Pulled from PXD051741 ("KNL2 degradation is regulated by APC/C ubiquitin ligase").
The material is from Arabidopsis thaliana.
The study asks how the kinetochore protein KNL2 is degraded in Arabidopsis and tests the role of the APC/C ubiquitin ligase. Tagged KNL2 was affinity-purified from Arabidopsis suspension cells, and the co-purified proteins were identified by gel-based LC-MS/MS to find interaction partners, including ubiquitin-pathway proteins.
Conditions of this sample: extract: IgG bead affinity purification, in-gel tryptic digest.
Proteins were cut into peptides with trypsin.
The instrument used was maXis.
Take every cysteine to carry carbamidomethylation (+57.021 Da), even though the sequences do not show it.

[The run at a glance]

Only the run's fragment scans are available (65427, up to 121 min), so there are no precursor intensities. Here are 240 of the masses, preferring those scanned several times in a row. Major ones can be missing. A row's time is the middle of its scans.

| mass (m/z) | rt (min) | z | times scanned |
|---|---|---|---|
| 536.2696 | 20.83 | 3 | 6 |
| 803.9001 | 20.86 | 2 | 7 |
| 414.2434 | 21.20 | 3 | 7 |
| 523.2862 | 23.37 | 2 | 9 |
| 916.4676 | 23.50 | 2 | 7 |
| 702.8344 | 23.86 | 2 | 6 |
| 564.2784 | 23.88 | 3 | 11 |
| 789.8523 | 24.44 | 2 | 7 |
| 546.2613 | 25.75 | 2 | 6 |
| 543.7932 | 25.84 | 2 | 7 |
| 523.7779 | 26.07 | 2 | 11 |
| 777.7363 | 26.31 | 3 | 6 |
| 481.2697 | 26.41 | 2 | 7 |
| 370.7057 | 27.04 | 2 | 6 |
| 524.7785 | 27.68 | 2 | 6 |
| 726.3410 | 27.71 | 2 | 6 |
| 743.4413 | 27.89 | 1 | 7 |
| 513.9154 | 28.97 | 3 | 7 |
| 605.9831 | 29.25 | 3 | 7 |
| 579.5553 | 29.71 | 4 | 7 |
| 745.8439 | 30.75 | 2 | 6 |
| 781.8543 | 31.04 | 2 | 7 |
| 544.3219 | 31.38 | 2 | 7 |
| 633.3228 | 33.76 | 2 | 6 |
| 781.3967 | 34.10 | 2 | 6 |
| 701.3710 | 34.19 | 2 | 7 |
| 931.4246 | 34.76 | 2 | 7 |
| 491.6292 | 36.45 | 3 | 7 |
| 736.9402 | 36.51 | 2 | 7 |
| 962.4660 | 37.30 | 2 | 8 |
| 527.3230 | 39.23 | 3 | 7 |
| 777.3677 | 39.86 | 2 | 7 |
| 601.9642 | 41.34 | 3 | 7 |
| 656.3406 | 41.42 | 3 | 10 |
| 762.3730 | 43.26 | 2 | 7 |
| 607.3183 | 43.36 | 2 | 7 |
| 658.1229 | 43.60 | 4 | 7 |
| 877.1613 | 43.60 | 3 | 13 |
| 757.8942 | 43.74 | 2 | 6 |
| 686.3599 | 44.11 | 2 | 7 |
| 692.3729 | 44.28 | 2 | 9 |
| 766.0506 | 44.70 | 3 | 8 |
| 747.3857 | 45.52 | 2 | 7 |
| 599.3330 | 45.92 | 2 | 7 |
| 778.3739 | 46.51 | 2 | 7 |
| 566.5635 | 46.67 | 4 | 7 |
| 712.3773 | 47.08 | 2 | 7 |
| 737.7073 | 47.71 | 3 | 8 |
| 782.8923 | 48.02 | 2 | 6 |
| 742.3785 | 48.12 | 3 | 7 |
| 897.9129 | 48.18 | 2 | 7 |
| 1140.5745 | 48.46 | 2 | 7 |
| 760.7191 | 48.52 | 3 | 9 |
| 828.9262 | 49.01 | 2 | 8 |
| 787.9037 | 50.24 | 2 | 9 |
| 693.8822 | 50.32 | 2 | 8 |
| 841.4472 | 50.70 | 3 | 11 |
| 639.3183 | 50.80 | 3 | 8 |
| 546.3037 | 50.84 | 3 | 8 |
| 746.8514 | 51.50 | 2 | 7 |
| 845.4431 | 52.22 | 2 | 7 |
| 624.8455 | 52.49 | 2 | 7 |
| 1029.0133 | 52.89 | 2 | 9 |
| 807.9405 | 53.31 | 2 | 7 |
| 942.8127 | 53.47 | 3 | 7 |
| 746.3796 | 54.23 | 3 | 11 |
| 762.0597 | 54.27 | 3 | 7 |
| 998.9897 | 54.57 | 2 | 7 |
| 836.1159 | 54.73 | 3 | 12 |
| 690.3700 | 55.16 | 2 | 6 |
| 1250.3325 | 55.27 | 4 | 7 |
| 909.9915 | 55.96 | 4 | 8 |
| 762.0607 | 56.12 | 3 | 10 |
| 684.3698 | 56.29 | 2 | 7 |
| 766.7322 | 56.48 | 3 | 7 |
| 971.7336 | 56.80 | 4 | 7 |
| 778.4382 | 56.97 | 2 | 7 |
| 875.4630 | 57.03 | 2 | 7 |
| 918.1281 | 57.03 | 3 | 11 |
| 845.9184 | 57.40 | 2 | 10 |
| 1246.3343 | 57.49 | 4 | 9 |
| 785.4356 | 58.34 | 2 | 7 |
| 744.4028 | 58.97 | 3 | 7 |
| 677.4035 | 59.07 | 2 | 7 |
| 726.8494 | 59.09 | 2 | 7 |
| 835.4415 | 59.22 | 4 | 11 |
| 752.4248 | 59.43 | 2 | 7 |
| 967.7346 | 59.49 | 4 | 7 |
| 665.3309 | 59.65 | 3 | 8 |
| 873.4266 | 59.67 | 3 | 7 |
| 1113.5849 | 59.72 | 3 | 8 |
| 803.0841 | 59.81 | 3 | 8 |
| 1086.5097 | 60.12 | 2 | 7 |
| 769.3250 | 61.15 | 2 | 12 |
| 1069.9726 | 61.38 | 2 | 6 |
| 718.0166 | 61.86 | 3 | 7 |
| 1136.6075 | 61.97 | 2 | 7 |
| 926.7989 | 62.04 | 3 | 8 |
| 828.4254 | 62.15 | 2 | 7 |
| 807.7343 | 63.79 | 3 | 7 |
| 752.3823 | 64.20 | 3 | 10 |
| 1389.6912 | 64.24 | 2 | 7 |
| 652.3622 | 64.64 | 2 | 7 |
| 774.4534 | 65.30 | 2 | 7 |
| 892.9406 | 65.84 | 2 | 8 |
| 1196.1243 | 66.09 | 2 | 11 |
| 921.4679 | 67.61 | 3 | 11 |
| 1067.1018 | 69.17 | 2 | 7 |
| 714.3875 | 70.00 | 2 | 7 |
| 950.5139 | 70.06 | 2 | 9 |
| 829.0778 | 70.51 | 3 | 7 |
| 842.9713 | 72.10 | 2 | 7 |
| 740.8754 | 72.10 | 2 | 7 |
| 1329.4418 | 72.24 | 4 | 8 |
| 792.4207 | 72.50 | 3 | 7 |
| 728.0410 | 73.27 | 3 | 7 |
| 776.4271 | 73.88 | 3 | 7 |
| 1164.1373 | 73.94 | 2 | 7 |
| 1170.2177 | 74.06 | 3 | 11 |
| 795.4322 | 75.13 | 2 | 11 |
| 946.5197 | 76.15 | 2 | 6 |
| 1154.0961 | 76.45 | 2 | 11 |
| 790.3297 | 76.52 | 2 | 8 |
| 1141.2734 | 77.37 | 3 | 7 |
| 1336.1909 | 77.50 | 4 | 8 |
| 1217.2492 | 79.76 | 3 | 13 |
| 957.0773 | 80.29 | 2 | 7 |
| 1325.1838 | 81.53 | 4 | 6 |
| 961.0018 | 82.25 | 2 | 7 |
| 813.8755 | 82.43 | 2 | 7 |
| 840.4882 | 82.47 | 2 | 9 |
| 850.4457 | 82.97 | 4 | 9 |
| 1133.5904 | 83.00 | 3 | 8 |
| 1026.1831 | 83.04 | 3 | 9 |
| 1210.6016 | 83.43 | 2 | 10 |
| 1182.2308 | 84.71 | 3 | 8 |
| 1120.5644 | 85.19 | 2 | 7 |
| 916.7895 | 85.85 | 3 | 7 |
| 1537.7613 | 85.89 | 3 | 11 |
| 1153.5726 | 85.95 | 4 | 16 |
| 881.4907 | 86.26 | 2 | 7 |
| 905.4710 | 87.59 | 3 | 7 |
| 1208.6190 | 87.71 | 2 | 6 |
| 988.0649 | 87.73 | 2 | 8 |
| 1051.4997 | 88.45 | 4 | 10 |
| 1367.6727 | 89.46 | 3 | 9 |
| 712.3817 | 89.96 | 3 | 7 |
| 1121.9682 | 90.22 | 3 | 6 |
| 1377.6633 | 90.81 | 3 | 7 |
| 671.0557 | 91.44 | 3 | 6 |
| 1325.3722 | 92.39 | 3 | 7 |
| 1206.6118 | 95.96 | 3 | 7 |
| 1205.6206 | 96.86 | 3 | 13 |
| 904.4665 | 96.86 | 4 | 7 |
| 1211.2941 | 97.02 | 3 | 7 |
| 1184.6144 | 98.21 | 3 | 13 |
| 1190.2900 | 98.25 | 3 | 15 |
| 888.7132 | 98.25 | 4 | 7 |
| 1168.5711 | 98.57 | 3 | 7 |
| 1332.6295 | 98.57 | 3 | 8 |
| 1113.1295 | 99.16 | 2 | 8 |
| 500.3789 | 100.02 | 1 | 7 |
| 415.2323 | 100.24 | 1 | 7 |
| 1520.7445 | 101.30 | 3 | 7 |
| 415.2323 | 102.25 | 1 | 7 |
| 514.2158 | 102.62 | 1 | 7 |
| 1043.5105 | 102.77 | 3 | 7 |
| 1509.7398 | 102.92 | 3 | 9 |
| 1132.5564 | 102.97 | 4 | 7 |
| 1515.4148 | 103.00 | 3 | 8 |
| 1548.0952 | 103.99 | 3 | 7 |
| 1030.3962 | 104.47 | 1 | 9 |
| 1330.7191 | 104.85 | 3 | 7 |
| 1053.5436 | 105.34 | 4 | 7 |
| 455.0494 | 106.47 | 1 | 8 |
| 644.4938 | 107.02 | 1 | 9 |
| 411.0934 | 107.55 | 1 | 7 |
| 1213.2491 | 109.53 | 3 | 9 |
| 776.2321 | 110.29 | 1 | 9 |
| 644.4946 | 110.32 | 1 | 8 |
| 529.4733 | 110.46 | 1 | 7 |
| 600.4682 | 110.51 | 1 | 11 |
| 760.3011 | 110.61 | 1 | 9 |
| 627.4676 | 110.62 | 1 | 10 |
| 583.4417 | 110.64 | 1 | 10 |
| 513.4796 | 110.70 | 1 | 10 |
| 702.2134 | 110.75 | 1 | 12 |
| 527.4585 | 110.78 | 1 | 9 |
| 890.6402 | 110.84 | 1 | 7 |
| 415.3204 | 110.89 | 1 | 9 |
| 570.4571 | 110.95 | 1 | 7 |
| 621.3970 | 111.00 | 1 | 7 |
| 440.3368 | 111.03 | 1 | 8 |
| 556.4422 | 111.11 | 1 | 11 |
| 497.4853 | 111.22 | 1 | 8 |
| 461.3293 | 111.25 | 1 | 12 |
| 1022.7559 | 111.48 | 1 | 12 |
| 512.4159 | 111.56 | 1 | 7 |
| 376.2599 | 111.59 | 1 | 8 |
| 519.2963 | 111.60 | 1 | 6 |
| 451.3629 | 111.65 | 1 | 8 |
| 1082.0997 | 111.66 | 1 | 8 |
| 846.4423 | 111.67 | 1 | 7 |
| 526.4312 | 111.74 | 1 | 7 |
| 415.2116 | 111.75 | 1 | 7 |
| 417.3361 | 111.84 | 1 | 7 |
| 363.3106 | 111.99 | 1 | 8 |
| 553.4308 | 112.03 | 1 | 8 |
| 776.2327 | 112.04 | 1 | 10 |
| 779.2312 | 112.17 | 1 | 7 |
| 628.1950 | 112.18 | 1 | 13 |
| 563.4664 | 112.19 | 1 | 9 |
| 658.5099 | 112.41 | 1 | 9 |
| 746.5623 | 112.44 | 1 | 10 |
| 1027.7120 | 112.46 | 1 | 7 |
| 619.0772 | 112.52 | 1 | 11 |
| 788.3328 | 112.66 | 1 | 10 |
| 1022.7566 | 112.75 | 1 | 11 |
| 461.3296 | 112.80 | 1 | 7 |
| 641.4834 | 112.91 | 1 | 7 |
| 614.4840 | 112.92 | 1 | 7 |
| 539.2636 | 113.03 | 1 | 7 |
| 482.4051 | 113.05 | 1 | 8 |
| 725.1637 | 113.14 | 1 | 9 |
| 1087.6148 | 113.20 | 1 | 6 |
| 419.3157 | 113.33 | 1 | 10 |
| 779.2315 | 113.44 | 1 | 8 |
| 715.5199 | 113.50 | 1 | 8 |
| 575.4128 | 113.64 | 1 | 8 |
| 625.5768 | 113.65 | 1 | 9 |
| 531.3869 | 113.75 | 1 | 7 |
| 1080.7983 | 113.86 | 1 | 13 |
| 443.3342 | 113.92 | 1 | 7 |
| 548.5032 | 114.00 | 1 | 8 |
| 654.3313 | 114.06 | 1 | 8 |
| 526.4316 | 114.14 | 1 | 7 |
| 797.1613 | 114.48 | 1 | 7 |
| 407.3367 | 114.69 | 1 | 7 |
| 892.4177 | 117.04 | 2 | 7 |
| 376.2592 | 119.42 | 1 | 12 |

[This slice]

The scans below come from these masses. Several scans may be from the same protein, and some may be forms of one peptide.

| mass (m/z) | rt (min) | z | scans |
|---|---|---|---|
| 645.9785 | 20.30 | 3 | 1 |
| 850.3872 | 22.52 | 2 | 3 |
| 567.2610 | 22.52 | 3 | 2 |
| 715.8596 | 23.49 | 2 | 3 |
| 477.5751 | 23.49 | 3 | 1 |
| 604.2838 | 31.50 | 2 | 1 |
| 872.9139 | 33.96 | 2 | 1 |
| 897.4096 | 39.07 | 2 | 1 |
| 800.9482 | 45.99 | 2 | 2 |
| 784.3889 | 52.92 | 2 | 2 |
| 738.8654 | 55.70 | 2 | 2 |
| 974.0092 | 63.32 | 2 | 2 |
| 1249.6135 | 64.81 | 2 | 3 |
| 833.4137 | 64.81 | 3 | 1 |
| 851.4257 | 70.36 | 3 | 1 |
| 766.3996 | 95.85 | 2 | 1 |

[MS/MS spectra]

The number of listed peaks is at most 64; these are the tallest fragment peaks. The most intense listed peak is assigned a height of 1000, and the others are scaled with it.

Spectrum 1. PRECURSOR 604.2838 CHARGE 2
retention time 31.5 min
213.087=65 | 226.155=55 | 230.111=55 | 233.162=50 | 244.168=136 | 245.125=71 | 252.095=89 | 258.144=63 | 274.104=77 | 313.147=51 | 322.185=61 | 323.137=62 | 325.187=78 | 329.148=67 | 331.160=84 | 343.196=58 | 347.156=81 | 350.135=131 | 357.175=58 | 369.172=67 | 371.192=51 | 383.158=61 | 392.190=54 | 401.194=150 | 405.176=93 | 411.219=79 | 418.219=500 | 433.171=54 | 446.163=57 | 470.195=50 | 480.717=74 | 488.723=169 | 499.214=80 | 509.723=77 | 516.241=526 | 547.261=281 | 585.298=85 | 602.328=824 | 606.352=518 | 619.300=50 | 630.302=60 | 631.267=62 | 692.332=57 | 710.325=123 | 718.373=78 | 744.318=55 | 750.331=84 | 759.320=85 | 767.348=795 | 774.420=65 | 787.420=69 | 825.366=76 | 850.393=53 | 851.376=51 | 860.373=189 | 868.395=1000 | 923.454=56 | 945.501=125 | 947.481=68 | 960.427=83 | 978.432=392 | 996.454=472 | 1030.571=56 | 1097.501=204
Best match: SFITQDPEDR - strong
From: Structural maintenance of chromosomes protein 5 (SMC5, Q9LFS8)
Fragment ions: y4-NH3 at 499.214, y4 at 516.241, y5 at 631.267, y6 at 759.320, y7 at 860.373

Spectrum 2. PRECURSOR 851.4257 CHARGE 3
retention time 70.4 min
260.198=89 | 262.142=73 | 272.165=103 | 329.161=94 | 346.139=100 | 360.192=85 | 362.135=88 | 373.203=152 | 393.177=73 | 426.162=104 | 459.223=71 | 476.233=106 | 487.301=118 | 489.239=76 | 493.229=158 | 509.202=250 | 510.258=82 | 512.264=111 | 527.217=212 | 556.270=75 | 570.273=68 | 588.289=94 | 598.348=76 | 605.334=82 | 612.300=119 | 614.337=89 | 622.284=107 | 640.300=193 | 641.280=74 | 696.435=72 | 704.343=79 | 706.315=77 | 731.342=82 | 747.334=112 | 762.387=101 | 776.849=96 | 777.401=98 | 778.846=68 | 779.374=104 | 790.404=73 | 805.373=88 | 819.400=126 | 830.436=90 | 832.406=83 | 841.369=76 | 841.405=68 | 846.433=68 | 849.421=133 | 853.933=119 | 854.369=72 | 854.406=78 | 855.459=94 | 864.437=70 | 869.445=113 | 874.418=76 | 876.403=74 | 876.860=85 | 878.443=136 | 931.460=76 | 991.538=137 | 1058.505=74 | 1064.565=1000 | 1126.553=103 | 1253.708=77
Best match: no peptide assigned

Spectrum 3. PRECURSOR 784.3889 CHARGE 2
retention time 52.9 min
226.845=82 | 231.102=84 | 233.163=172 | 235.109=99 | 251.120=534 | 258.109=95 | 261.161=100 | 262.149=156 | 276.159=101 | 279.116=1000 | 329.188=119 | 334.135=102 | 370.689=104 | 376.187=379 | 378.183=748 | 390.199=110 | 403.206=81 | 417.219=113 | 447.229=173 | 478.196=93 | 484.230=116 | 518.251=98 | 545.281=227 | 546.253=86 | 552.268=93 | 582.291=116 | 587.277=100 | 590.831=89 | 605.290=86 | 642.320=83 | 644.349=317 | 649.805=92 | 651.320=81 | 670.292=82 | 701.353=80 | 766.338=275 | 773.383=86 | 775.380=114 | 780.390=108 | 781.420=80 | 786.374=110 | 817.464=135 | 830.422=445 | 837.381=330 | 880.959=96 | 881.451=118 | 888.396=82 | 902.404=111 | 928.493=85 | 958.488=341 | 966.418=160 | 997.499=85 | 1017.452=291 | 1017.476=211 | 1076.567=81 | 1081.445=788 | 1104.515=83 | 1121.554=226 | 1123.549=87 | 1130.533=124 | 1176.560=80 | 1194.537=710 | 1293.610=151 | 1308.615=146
Best match: IFDAYQWVQQNR - very strong
From: Structural maintenance of chromosomes protein 5 (SMC5, Q9LFS8)
Fragment ions: a2 at 233.163, b2 at 261.161, b3 at 376.187, y3 at 417.219, b4 at 447.229, internal-DAYQ at 478.196, y4 at 545.281, y5 at 644.349, prec-H2O²⁺ at 775.380, y6 at 830.422, y7 at 958.488, y8-NH3 at 1104.515, y8 at 1121.554

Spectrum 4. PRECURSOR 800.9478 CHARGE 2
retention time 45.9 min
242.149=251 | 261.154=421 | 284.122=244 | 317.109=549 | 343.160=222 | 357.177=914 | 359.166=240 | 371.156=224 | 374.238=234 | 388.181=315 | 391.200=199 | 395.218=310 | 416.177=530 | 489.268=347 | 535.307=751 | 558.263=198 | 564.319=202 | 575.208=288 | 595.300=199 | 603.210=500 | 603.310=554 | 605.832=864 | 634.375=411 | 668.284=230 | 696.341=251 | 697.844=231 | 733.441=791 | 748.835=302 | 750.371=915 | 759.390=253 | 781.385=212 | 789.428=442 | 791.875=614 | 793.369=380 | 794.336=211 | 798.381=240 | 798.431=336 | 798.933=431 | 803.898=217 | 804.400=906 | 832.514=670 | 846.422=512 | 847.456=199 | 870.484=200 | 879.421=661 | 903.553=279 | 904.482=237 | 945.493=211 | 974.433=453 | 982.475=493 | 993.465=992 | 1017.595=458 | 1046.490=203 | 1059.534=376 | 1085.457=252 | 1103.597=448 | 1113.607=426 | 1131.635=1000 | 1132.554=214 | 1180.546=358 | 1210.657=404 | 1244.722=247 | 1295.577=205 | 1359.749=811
Best match: LQDLNNAVVVSSLTK - very strong
From: Ubiquitin-activating enzyme E1 1 (UBA1, P93028)
Fragment ions: b2 at 242.149, internal-DLN at 343.160, b3 at 357.177, y5 at 535.307, y6 at 634.375, y7 at 733.441, y8 at 832.514, y9 at 903.553, y10 at 1017.595, y11 at 1131.635, y12 at 1244.722, y13 at 1359.749
Probable co-eluting peptide: SDNVQGTLSYCINVSHSFVNR (3+), giving b3 at 317.109, b4 at 416.177, y6 at 759.390, y7 at 846.422, y8 at 945.493, y9 at 1059.534

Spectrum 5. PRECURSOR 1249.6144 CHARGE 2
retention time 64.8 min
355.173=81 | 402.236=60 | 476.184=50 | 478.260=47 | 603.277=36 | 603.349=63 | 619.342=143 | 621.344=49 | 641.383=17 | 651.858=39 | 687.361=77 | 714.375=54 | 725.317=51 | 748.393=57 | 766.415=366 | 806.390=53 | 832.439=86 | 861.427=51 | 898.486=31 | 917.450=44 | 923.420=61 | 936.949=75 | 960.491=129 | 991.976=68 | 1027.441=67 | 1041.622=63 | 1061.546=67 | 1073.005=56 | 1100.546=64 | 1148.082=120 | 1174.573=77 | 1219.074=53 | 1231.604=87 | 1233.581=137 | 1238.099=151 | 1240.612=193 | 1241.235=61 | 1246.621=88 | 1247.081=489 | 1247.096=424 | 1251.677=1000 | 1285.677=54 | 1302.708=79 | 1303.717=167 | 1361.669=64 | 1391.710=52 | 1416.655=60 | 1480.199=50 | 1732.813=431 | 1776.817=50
Best match: QLIYTFPEDAATSTGAPFWSAPK - strong
From: Ubiquitin-activating enzyme E1 1 (UBA1, P93028)
Fragment ions: y4 at 402.236, b5 at 619.342, b6-H2O at 748.393, b6 at 766.415, y7 at 832.439, y9 at 960.491, y10 at 1061.546, b11-H2O at 1231.604, prec-H2O²⁺ at 1240.612, y14 at 1391.710, y17 at 1732.813

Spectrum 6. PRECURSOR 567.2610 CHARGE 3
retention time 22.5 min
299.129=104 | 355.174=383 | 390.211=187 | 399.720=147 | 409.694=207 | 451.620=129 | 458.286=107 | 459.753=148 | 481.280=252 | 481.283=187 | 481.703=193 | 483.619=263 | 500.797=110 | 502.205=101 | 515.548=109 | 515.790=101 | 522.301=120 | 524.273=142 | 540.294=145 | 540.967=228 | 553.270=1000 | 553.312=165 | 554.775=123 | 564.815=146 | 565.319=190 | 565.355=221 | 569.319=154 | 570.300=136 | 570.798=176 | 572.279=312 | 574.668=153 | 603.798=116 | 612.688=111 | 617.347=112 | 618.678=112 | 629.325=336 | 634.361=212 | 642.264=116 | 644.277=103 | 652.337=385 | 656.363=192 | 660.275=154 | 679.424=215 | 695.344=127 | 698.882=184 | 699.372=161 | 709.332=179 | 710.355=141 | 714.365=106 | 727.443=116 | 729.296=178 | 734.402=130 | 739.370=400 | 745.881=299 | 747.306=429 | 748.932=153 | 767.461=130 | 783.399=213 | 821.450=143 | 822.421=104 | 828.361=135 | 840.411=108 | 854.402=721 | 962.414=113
Best match: YGGHSSASVDSVYQSR - very strong
From: Structural maintenance of chromosomes protein 5 (SMC5, Q9LFS8)
Fragment ions: y3 at 390.211, b5 at 502.205, y4 at 553.270, b7-H2O at 642.264, y5 at 652.337, b7 at 660.275, b8-H2O at 729.296, y6 at 739.370, b8 at 747.306, b9-H2O at 828.361, y7 at 854.402

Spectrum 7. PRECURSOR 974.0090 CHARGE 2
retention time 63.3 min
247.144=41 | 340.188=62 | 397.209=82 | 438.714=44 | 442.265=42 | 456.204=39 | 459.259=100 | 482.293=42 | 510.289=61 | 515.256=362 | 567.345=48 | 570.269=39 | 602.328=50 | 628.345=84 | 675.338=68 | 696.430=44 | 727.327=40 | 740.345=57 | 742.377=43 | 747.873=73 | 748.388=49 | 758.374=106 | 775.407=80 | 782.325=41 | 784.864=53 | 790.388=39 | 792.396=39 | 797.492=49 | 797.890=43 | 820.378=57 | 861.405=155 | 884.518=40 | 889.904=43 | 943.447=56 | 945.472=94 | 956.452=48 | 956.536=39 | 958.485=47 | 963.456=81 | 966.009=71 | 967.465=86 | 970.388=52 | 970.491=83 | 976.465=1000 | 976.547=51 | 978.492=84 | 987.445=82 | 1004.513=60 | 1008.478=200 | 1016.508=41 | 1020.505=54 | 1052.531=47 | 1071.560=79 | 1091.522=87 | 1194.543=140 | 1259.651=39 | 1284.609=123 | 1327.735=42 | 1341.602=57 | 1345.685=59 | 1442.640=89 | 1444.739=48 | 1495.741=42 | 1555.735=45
Best match: FNIQVNNLTQFLPQDR - strong
From: Structural maintenance of chromosomes protein 5 (SMC5, Q9LFS8)
Fragment ions: y4 at 515.256, b5 at 602.328, y5 at 628.345, y6-NH3 at 758.374, y6 at 775.407, y8 at 1004.513, y11 at 1345.685, y12 at 1444.739

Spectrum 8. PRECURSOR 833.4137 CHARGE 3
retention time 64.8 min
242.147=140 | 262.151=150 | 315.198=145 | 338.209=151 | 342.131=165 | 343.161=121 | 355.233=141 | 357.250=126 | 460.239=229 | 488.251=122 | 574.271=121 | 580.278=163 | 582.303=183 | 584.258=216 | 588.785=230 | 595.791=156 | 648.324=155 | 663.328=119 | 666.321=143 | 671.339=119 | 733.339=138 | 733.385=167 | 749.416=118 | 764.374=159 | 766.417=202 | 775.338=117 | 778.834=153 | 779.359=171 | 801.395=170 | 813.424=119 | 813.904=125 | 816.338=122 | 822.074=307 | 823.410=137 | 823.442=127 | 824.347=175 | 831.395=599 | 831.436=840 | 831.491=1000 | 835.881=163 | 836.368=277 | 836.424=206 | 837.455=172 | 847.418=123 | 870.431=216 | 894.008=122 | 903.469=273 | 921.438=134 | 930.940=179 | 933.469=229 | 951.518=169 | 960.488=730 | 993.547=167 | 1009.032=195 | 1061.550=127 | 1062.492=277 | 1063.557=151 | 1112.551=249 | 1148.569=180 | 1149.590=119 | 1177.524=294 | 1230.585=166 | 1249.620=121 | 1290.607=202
Same neutral mass as scan 5, at another charge and at about the same time. The peaks in common include that scan's b6, y9 and y10.
Best match: QLIYTFPEDAATSTGAPFWSAPK - strong
From: Ubiquitin-activating enzyme E1 1 (UBA1, P93028)
Fragment ions: b2 at 242.147, y3 at 315.198, b3-NH3 at 338.209, b3 at 355.233, b6 at 766.417, y8 at 903.469, y9 at 960.488, y10 at 1061.550, y11 at 1148.569, b11 at 1249.620

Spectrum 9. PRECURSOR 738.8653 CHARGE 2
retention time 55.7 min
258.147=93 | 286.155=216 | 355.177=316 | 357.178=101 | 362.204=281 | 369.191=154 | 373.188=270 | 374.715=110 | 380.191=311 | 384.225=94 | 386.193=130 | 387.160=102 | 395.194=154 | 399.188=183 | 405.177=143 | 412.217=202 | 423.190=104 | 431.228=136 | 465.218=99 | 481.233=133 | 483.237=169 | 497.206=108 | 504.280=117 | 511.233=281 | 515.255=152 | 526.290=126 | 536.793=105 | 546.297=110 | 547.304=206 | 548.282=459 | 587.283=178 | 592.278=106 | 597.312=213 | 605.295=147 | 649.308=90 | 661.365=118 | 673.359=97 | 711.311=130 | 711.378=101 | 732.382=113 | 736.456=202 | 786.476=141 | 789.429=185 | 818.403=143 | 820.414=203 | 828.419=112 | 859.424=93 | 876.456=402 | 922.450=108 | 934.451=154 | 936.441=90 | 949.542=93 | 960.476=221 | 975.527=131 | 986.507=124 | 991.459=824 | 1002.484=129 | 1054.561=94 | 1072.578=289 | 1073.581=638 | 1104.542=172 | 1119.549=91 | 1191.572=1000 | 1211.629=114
Best match: VWSLGDSWGSLNR - very strong
From: Structural maintenance of chromosomes protein 5 (SMC5, Q9LFS8)
Fragment ions: internal-SLG at 258.147, b2 at 286.155, b3-H2O at 355.177, b3 at 373.188, y5 at 546.297, y11-H2O²⁺ at 587.283, y6 at 732.382, y8 at 934.451, y9 at 991.459, y10 at 1104.542, y11 at 1191.572

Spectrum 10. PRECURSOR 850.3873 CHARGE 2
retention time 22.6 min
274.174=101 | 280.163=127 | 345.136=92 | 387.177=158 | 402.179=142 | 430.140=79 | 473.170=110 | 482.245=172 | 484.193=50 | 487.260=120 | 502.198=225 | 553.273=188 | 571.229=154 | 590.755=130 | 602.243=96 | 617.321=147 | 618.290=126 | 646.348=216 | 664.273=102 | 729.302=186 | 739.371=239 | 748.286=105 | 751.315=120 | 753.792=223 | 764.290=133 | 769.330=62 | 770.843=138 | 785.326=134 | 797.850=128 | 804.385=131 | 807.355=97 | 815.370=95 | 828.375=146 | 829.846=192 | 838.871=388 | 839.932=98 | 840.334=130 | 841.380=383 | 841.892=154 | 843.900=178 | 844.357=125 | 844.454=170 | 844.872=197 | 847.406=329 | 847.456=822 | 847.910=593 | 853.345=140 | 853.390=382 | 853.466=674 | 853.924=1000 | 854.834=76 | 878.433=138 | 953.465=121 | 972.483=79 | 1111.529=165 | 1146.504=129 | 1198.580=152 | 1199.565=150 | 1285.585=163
The same neutral mass as scan 6, in a different charge state and at about the same time. The peaks in common include that scan's b5, y4 and y6.
Best match: YGGHSSASVDSVYQSR - strong
From: Structural maintenance of chromosomes protein 5 (SMC5, Q9LFS8)
Fragment ions: b5-H2O at 484.193, b5 at 502.198, y4 at 553.273, b6-H2O at 571.229, b8-H2O at 729.302, y6 at 739.371, b9-H2O at 828.375, prec-H2O²⁺ at 841.380, y8 at 953.465, y10 at 1111.529, y11 at 1198.580, y12 at 1285.585

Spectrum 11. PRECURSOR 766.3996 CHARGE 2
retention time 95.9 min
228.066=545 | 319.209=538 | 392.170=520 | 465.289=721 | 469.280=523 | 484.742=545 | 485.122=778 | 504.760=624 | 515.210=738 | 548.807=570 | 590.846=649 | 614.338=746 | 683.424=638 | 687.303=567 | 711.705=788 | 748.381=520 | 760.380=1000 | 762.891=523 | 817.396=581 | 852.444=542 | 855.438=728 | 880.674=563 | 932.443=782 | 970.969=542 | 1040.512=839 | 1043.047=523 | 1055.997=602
Best match: ALRQTMANQEEIK - weak
From: Golgin candidate 4 (GC4, Q8VYU6), if the peptide is right
Fragment ions: b4 at 469.280, y6 at 760.380

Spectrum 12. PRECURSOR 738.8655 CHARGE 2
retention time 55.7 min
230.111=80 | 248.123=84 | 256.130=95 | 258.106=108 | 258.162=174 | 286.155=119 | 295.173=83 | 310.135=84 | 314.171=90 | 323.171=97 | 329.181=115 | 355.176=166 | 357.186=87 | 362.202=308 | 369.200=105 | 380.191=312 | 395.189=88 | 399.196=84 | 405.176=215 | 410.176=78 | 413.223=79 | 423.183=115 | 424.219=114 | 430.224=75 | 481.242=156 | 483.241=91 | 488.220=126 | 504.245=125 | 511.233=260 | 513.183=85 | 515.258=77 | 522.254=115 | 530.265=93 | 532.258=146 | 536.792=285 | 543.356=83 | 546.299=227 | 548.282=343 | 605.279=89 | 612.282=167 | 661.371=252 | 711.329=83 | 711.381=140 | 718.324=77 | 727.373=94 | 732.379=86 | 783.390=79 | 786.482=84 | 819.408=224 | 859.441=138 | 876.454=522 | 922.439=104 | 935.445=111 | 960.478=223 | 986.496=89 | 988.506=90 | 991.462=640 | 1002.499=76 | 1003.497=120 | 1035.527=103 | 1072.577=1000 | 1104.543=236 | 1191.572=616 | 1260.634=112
Same precursor as scan 9 and at about the same time. The peaks in common include that scan's b2, y5, y6, y9, y10 and y11.
Best match: VWSLGDSWGSLNR - very strong
From: Structural maintenance of chromosomes protein 5 (SMC5, Q9LFS8)
Fragment ions: a2 at 258.162, b2 at 286.155, b3-H2O at 355.176, y5 at 546.299, y6 at 732.379, y7 at 819.408, y9 at 991.462, y10 at 1104.543, y11 at 1191.572

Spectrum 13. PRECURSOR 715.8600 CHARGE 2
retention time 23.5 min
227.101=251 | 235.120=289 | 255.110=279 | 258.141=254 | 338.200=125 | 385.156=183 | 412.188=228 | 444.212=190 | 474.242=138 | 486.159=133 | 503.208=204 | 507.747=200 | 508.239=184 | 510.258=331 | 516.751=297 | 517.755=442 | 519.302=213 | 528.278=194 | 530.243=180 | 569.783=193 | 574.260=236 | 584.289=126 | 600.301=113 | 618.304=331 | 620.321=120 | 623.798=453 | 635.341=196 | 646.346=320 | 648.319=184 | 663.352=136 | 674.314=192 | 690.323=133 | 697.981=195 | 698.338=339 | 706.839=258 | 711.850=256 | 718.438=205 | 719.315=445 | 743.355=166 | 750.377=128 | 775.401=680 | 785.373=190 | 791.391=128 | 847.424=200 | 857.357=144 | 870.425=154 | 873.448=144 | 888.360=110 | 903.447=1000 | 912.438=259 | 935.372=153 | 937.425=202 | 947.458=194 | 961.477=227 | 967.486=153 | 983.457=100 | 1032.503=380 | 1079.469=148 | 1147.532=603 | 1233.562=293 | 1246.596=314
Best match: ALVDEQEKDVER - very strong
From: Structural maintenance of chromosomes protein 5 (SMC5, Q9LFS8)
Fragment ions: y8-H2O²⁺ at 507.747, y8-NH3²⁺ at 508.239, b5-H2O at 510.258, y8²⁺ at 516.751, y9²⁺ at 574.260, y10²⁺ at 623.798, y5 at 646.346, y6 at 775.401, b7 at 785.373, y7 at 903.447, y8 at 1032.503, y9 at 1147.532, y10 at 1246.596

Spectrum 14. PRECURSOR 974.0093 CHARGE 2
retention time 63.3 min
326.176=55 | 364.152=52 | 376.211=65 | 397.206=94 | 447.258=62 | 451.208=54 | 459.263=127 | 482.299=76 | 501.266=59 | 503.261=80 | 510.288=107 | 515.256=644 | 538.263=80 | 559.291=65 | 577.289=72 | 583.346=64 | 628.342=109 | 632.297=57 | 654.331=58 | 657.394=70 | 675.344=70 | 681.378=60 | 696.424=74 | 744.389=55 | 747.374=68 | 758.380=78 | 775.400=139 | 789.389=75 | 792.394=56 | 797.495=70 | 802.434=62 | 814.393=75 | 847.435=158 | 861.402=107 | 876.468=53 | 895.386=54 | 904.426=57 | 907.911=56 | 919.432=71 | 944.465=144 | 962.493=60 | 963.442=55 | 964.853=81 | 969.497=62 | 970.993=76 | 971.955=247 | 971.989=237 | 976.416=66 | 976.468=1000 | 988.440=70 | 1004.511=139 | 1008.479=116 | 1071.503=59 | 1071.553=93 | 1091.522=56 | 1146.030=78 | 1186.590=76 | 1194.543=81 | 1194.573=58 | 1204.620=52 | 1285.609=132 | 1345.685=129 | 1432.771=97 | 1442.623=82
Same precursor as scan 7 and at about the same time. Recurring here: that scan's y4, y5, y6, y8 and y11.
Best match: FNIQVNNLTQFLPQDR - strong
From: Structural maintenance of chromosomes protein 5 (SMC5, Q9LFS8)
Fragment ions: b4 at 503.261, y4 at 515.256, y5 at 628.342, y6-NH3 at 758.380, y6 at 775.400, y8 at 1004.511, y11 at 1345.685, b12 at 1432.771

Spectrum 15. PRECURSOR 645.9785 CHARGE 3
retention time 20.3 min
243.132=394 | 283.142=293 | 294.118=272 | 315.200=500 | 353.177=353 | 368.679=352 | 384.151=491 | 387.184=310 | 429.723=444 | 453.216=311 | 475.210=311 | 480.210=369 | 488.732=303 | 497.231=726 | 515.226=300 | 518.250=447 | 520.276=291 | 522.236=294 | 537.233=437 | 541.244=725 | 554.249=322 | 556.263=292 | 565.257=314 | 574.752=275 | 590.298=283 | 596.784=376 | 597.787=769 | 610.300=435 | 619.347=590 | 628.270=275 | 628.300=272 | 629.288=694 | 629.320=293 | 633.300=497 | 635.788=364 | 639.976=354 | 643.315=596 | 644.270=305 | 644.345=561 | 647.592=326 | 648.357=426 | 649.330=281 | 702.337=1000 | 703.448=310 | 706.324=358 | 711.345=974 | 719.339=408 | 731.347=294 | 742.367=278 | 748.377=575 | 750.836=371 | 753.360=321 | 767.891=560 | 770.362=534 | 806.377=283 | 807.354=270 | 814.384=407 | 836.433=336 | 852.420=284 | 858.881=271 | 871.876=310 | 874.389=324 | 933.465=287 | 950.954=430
Best match: ESGQLQVLSSHHQSGGER - strong
From: Structural maintenance of chromosomes protein 5 (SMC5, Q9LFS8)
Fragment ions: b4-H2O at 384.151, b5-H2O at 497.231, y10²⁺ at 541.244, y11²⁺ at 597.787, y6 at 633.300, prec-H2O³⁺ at 639.976, b6 at 643.315, y13-H2O²⁺ at 702.337, y13²⁺ at 711.345, b7 at 742.367, y14²⁺ at 767.891, y7 at 770.362

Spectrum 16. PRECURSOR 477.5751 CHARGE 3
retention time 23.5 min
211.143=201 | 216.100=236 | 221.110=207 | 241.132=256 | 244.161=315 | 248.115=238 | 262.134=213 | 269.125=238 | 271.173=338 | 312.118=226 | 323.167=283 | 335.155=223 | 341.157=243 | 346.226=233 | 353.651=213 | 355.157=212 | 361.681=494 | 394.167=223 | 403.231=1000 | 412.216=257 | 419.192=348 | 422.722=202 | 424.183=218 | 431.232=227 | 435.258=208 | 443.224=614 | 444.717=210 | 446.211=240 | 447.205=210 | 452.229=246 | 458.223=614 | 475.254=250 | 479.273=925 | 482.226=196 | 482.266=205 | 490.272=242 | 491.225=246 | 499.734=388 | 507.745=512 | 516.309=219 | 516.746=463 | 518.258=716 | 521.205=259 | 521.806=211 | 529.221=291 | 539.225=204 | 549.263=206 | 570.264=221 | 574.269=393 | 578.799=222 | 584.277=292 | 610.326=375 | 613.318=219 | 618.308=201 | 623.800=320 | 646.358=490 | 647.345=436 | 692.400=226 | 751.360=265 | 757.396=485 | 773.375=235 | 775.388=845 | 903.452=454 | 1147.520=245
Same neutral mass as scan 13, at another charge and at about the same time. Shared peaks include that scan's y5, y6, y7, y8²⁺, y9, y9²⁺ and y10²⁺.
Best match: ALVDEQEKDVER - very strong
From: Structural maintenance of chromosomes protein 5 (SMC5, Q9LFS8)
Fragment ions: y3 at 403.231, y7-H2O²⁺ at 443.224, y7²⁺ at 452.229, y8-H2O²⁺ at 507.745, y8²⁺ at 516.746, y4 at 518.258, y9²⁺ at 574.269, y10²⁺ at 623.800, y5 at 646.358, y6-H2O at 757.396, y6 at 775.388, y7 at 903.452, y9 at 1147.520

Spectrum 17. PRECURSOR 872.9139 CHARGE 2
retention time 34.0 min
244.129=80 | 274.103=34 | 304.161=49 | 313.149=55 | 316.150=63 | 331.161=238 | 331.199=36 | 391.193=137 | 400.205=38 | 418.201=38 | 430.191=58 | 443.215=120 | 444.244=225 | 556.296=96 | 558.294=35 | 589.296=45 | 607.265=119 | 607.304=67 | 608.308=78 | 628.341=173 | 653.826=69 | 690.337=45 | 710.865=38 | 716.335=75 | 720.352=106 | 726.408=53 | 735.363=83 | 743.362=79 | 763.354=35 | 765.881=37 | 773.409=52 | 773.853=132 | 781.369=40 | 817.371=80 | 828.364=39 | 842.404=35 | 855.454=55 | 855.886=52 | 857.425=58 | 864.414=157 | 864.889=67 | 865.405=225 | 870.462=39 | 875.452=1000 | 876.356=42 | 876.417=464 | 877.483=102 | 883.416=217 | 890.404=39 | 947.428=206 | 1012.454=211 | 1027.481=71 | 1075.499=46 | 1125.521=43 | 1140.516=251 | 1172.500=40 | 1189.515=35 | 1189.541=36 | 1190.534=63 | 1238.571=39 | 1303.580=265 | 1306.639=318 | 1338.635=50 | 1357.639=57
Best match: VVDEINQGM[Oxidation]DPINER - very strong
From: Structural maintenance of chromosomes protein 5 (SMC5, Q9LFS8)
Fragment ions: y2 at 304.161, y3 at 418.201, b4 at 443.215, b5 at 556.296, y5 at 628.341, y12²⁺ at 716.335, y6 at 743.362, y13²⁺ at 773.853, b7-NH3 at 781.369, prec-NH3²⁺ at 864.414, y7 at 890.404, y8 at 947.428, y9 at 1075.499, y10-CH4SO at 1125.521, y10-NH3 at 1172.500, y10 at 1189.515
Probable co-eluting peptide: LSDKYQEYITDSER (2+), giving b3 at 316.150, y3 at 391.193, b4 at 444.244, y5 at 607.265, b5 at 607.304, y6 at 720.352, b6 at 735.363, y7 at 883.416, y8 at 1012.454, y9 at 1140.516, y10 at 1303.580

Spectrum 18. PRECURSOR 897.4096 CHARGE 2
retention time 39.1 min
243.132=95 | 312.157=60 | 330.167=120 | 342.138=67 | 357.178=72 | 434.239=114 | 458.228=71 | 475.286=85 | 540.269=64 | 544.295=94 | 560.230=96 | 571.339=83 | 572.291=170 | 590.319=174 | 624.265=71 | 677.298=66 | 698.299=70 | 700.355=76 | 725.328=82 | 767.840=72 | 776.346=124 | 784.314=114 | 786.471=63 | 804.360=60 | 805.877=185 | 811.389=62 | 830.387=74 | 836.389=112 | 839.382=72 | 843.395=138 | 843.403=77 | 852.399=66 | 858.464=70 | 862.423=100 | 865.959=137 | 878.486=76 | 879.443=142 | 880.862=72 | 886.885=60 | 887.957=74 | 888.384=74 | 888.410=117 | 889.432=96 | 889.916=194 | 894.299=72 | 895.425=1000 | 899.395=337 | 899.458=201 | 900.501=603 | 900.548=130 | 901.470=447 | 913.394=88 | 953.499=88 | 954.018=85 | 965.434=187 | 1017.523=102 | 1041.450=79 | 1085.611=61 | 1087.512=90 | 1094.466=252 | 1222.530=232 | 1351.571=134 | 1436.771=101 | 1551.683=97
Best match: LESLEQEEDMDASVAK - very strong
From: Structural maintenance of chromosomes protein 5 (SMC5, Q9LFS8)
Fragment ions: b2 at 243.132, b3-H2O at 312.157, b3 at 330.167, internal-SLEQ at 458.228, y5 at 475.286, a5 at 544.295, b5 at 572.291, y6 at 590.319, b6 at 700.355, y14-NH3²⁺ at 767.840, y14²⁺ at 776.346, b7-H2O at 811.389, y8 at 836.389, prec-H2O²⁺ at 888.410, y9 at 965.434, y10 at 1094.466, y11 at 1222.530, y12 at 1351.571, y14 at 1551.683

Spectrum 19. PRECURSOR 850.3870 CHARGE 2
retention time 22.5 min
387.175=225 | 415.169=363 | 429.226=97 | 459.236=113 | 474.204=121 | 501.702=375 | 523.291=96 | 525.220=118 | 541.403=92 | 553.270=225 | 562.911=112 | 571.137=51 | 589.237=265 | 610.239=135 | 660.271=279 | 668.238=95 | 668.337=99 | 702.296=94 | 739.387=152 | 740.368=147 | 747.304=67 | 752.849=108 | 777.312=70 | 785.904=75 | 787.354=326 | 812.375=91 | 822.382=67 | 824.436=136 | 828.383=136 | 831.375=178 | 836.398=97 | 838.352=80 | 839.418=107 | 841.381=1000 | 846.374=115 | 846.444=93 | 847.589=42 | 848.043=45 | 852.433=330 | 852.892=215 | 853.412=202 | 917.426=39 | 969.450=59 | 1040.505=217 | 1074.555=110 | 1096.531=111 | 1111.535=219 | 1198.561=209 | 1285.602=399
The same precursor as scan 10 and at about the same time. Shared peaks include scan 10's y4, y10, y11 and y12.
Best match: YGGHSSASVDSVYQSR - very strong
From: Structural maintenance of chromosomes protein 5 (SMC5, Q9LFS8)
Fragment ions: a4 at 387.175, b4 at 415.169, y4 at 553.270, b6 at 589.237, b7 at 660.271, b8 at 747.304, y7-H2O at 836.398, prec-H2O²⁺ at 841.381, b9 at 846.374, y9 at 1040.505, y10 at 1111.535, y11 at 1198.561, y12 at 1285.602

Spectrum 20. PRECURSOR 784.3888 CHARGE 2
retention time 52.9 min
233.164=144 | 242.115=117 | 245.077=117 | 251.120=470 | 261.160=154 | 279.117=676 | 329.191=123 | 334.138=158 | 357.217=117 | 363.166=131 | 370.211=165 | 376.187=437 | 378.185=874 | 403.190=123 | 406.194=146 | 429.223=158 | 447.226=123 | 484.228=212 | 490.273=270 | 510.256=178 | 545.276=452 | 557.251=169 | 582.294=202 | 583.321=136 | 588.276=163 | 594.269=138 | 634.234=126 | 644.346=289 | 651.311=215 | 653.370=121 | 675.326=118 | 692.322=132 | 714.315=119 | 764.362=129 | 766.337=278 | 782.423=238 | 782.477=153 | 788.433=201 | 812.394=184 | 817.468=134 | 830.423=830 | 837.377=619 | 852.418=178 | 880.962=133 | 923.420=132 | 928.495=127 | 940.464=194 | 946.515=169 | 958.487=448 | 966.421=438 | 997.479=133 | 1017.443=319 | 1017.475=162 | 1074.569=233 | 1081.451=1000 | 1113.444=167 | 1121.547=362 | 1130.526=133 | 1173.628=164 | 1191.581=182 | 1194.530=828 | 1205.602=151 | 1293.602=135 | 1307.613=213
The same precursor as scan 3 and at about the same time. Recurring here: that scan's b2, b3, b4, y4, y5, y6, y7 and y8.
Best match: IFDAYQWVQQNR - very strong
From: Structural maintenance of chromosomes protein 5 (SMC5, Q9LFS8)
Fragment ions: a2 at 233.164, b2 at 261.160, internal-FDA at 334.138, internal-AYQ at 363.166, b3 at 376.187, b4 at 447.226, y4 at 545.276, y5 at 644.346, y6 at 830.423, y7 at 958.487, y8 at 1121.547, y10 at 1307.613

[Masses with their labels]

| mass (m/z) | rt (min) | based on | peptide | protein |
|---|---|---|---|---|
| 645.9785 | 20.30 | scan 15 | ESGQLQVLSSHHQSGGER | SMC5 |
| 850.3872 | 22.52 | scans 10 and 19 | YGGHSSASVDSVYQSR | SMC5 |
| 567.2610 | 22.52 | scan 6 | YGGHSSASVDSVYQSR | SMC5 |
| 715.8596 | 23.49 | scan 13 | ALVDEQEKDVER | SMC5 |
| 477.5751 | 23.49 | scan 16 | ALVDEQEKDVER | SMC5 |
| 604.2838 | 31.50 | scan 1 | SFITQDPEDR | SMC5 |
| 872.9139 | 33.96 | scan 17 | VVDEINQGM[Oxidation]DPINER | SMC5 |
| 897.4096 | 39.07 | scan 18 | LESLEQEEDMDASVAK | SMC5 |
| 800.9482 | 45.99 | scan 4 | LQDLNNAVVVSSLTK | UBA1 |
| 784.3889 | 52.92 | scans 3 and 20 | IFDAYQWVQQNR | SMC5 |
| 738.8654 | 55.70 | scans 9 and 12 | VWSLGDSWGSLNR | SMC5 |
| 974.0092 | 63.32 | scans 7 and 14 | FNIQVNNLTQFLPQDR | SMC5 |
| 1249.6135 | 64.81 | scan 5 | QLIYTFPEDAATSTGAPFWSAPK | UBA1 |
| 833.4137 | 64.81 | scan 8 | QLIYTFPEDAATSTGAPFWSAPK | UBA1 |
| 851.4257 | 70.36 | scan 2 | not assigned | - |
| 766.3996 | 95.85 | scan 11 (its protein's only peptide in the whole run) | ALRQTMANQEEIK (uncertain) | GC4, if the peptide is right (rests on one peptide) |

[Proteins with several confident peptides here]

- Scans 1, 3, 6, 7, 9, 10, 12, 13, 14, 15, 16, 17, 18, 19 and 20: 9 peptides of Structural maintenance of chromosomes protein 5 (SMC5, Q9LFS8). These scans cover residues 139-154, 212-223, 435-446, 483-492, 594-609, 690-705, 928-945, 966-980 and 1032-1044 of its 1053 residues.
- Scans 4, 5 and 8: 2 peptides of Ubiquitin-activating enzyme E1 1 (UBA1, P93028). These scans cover residues 158-172 and 749-771 of its 1080 residues.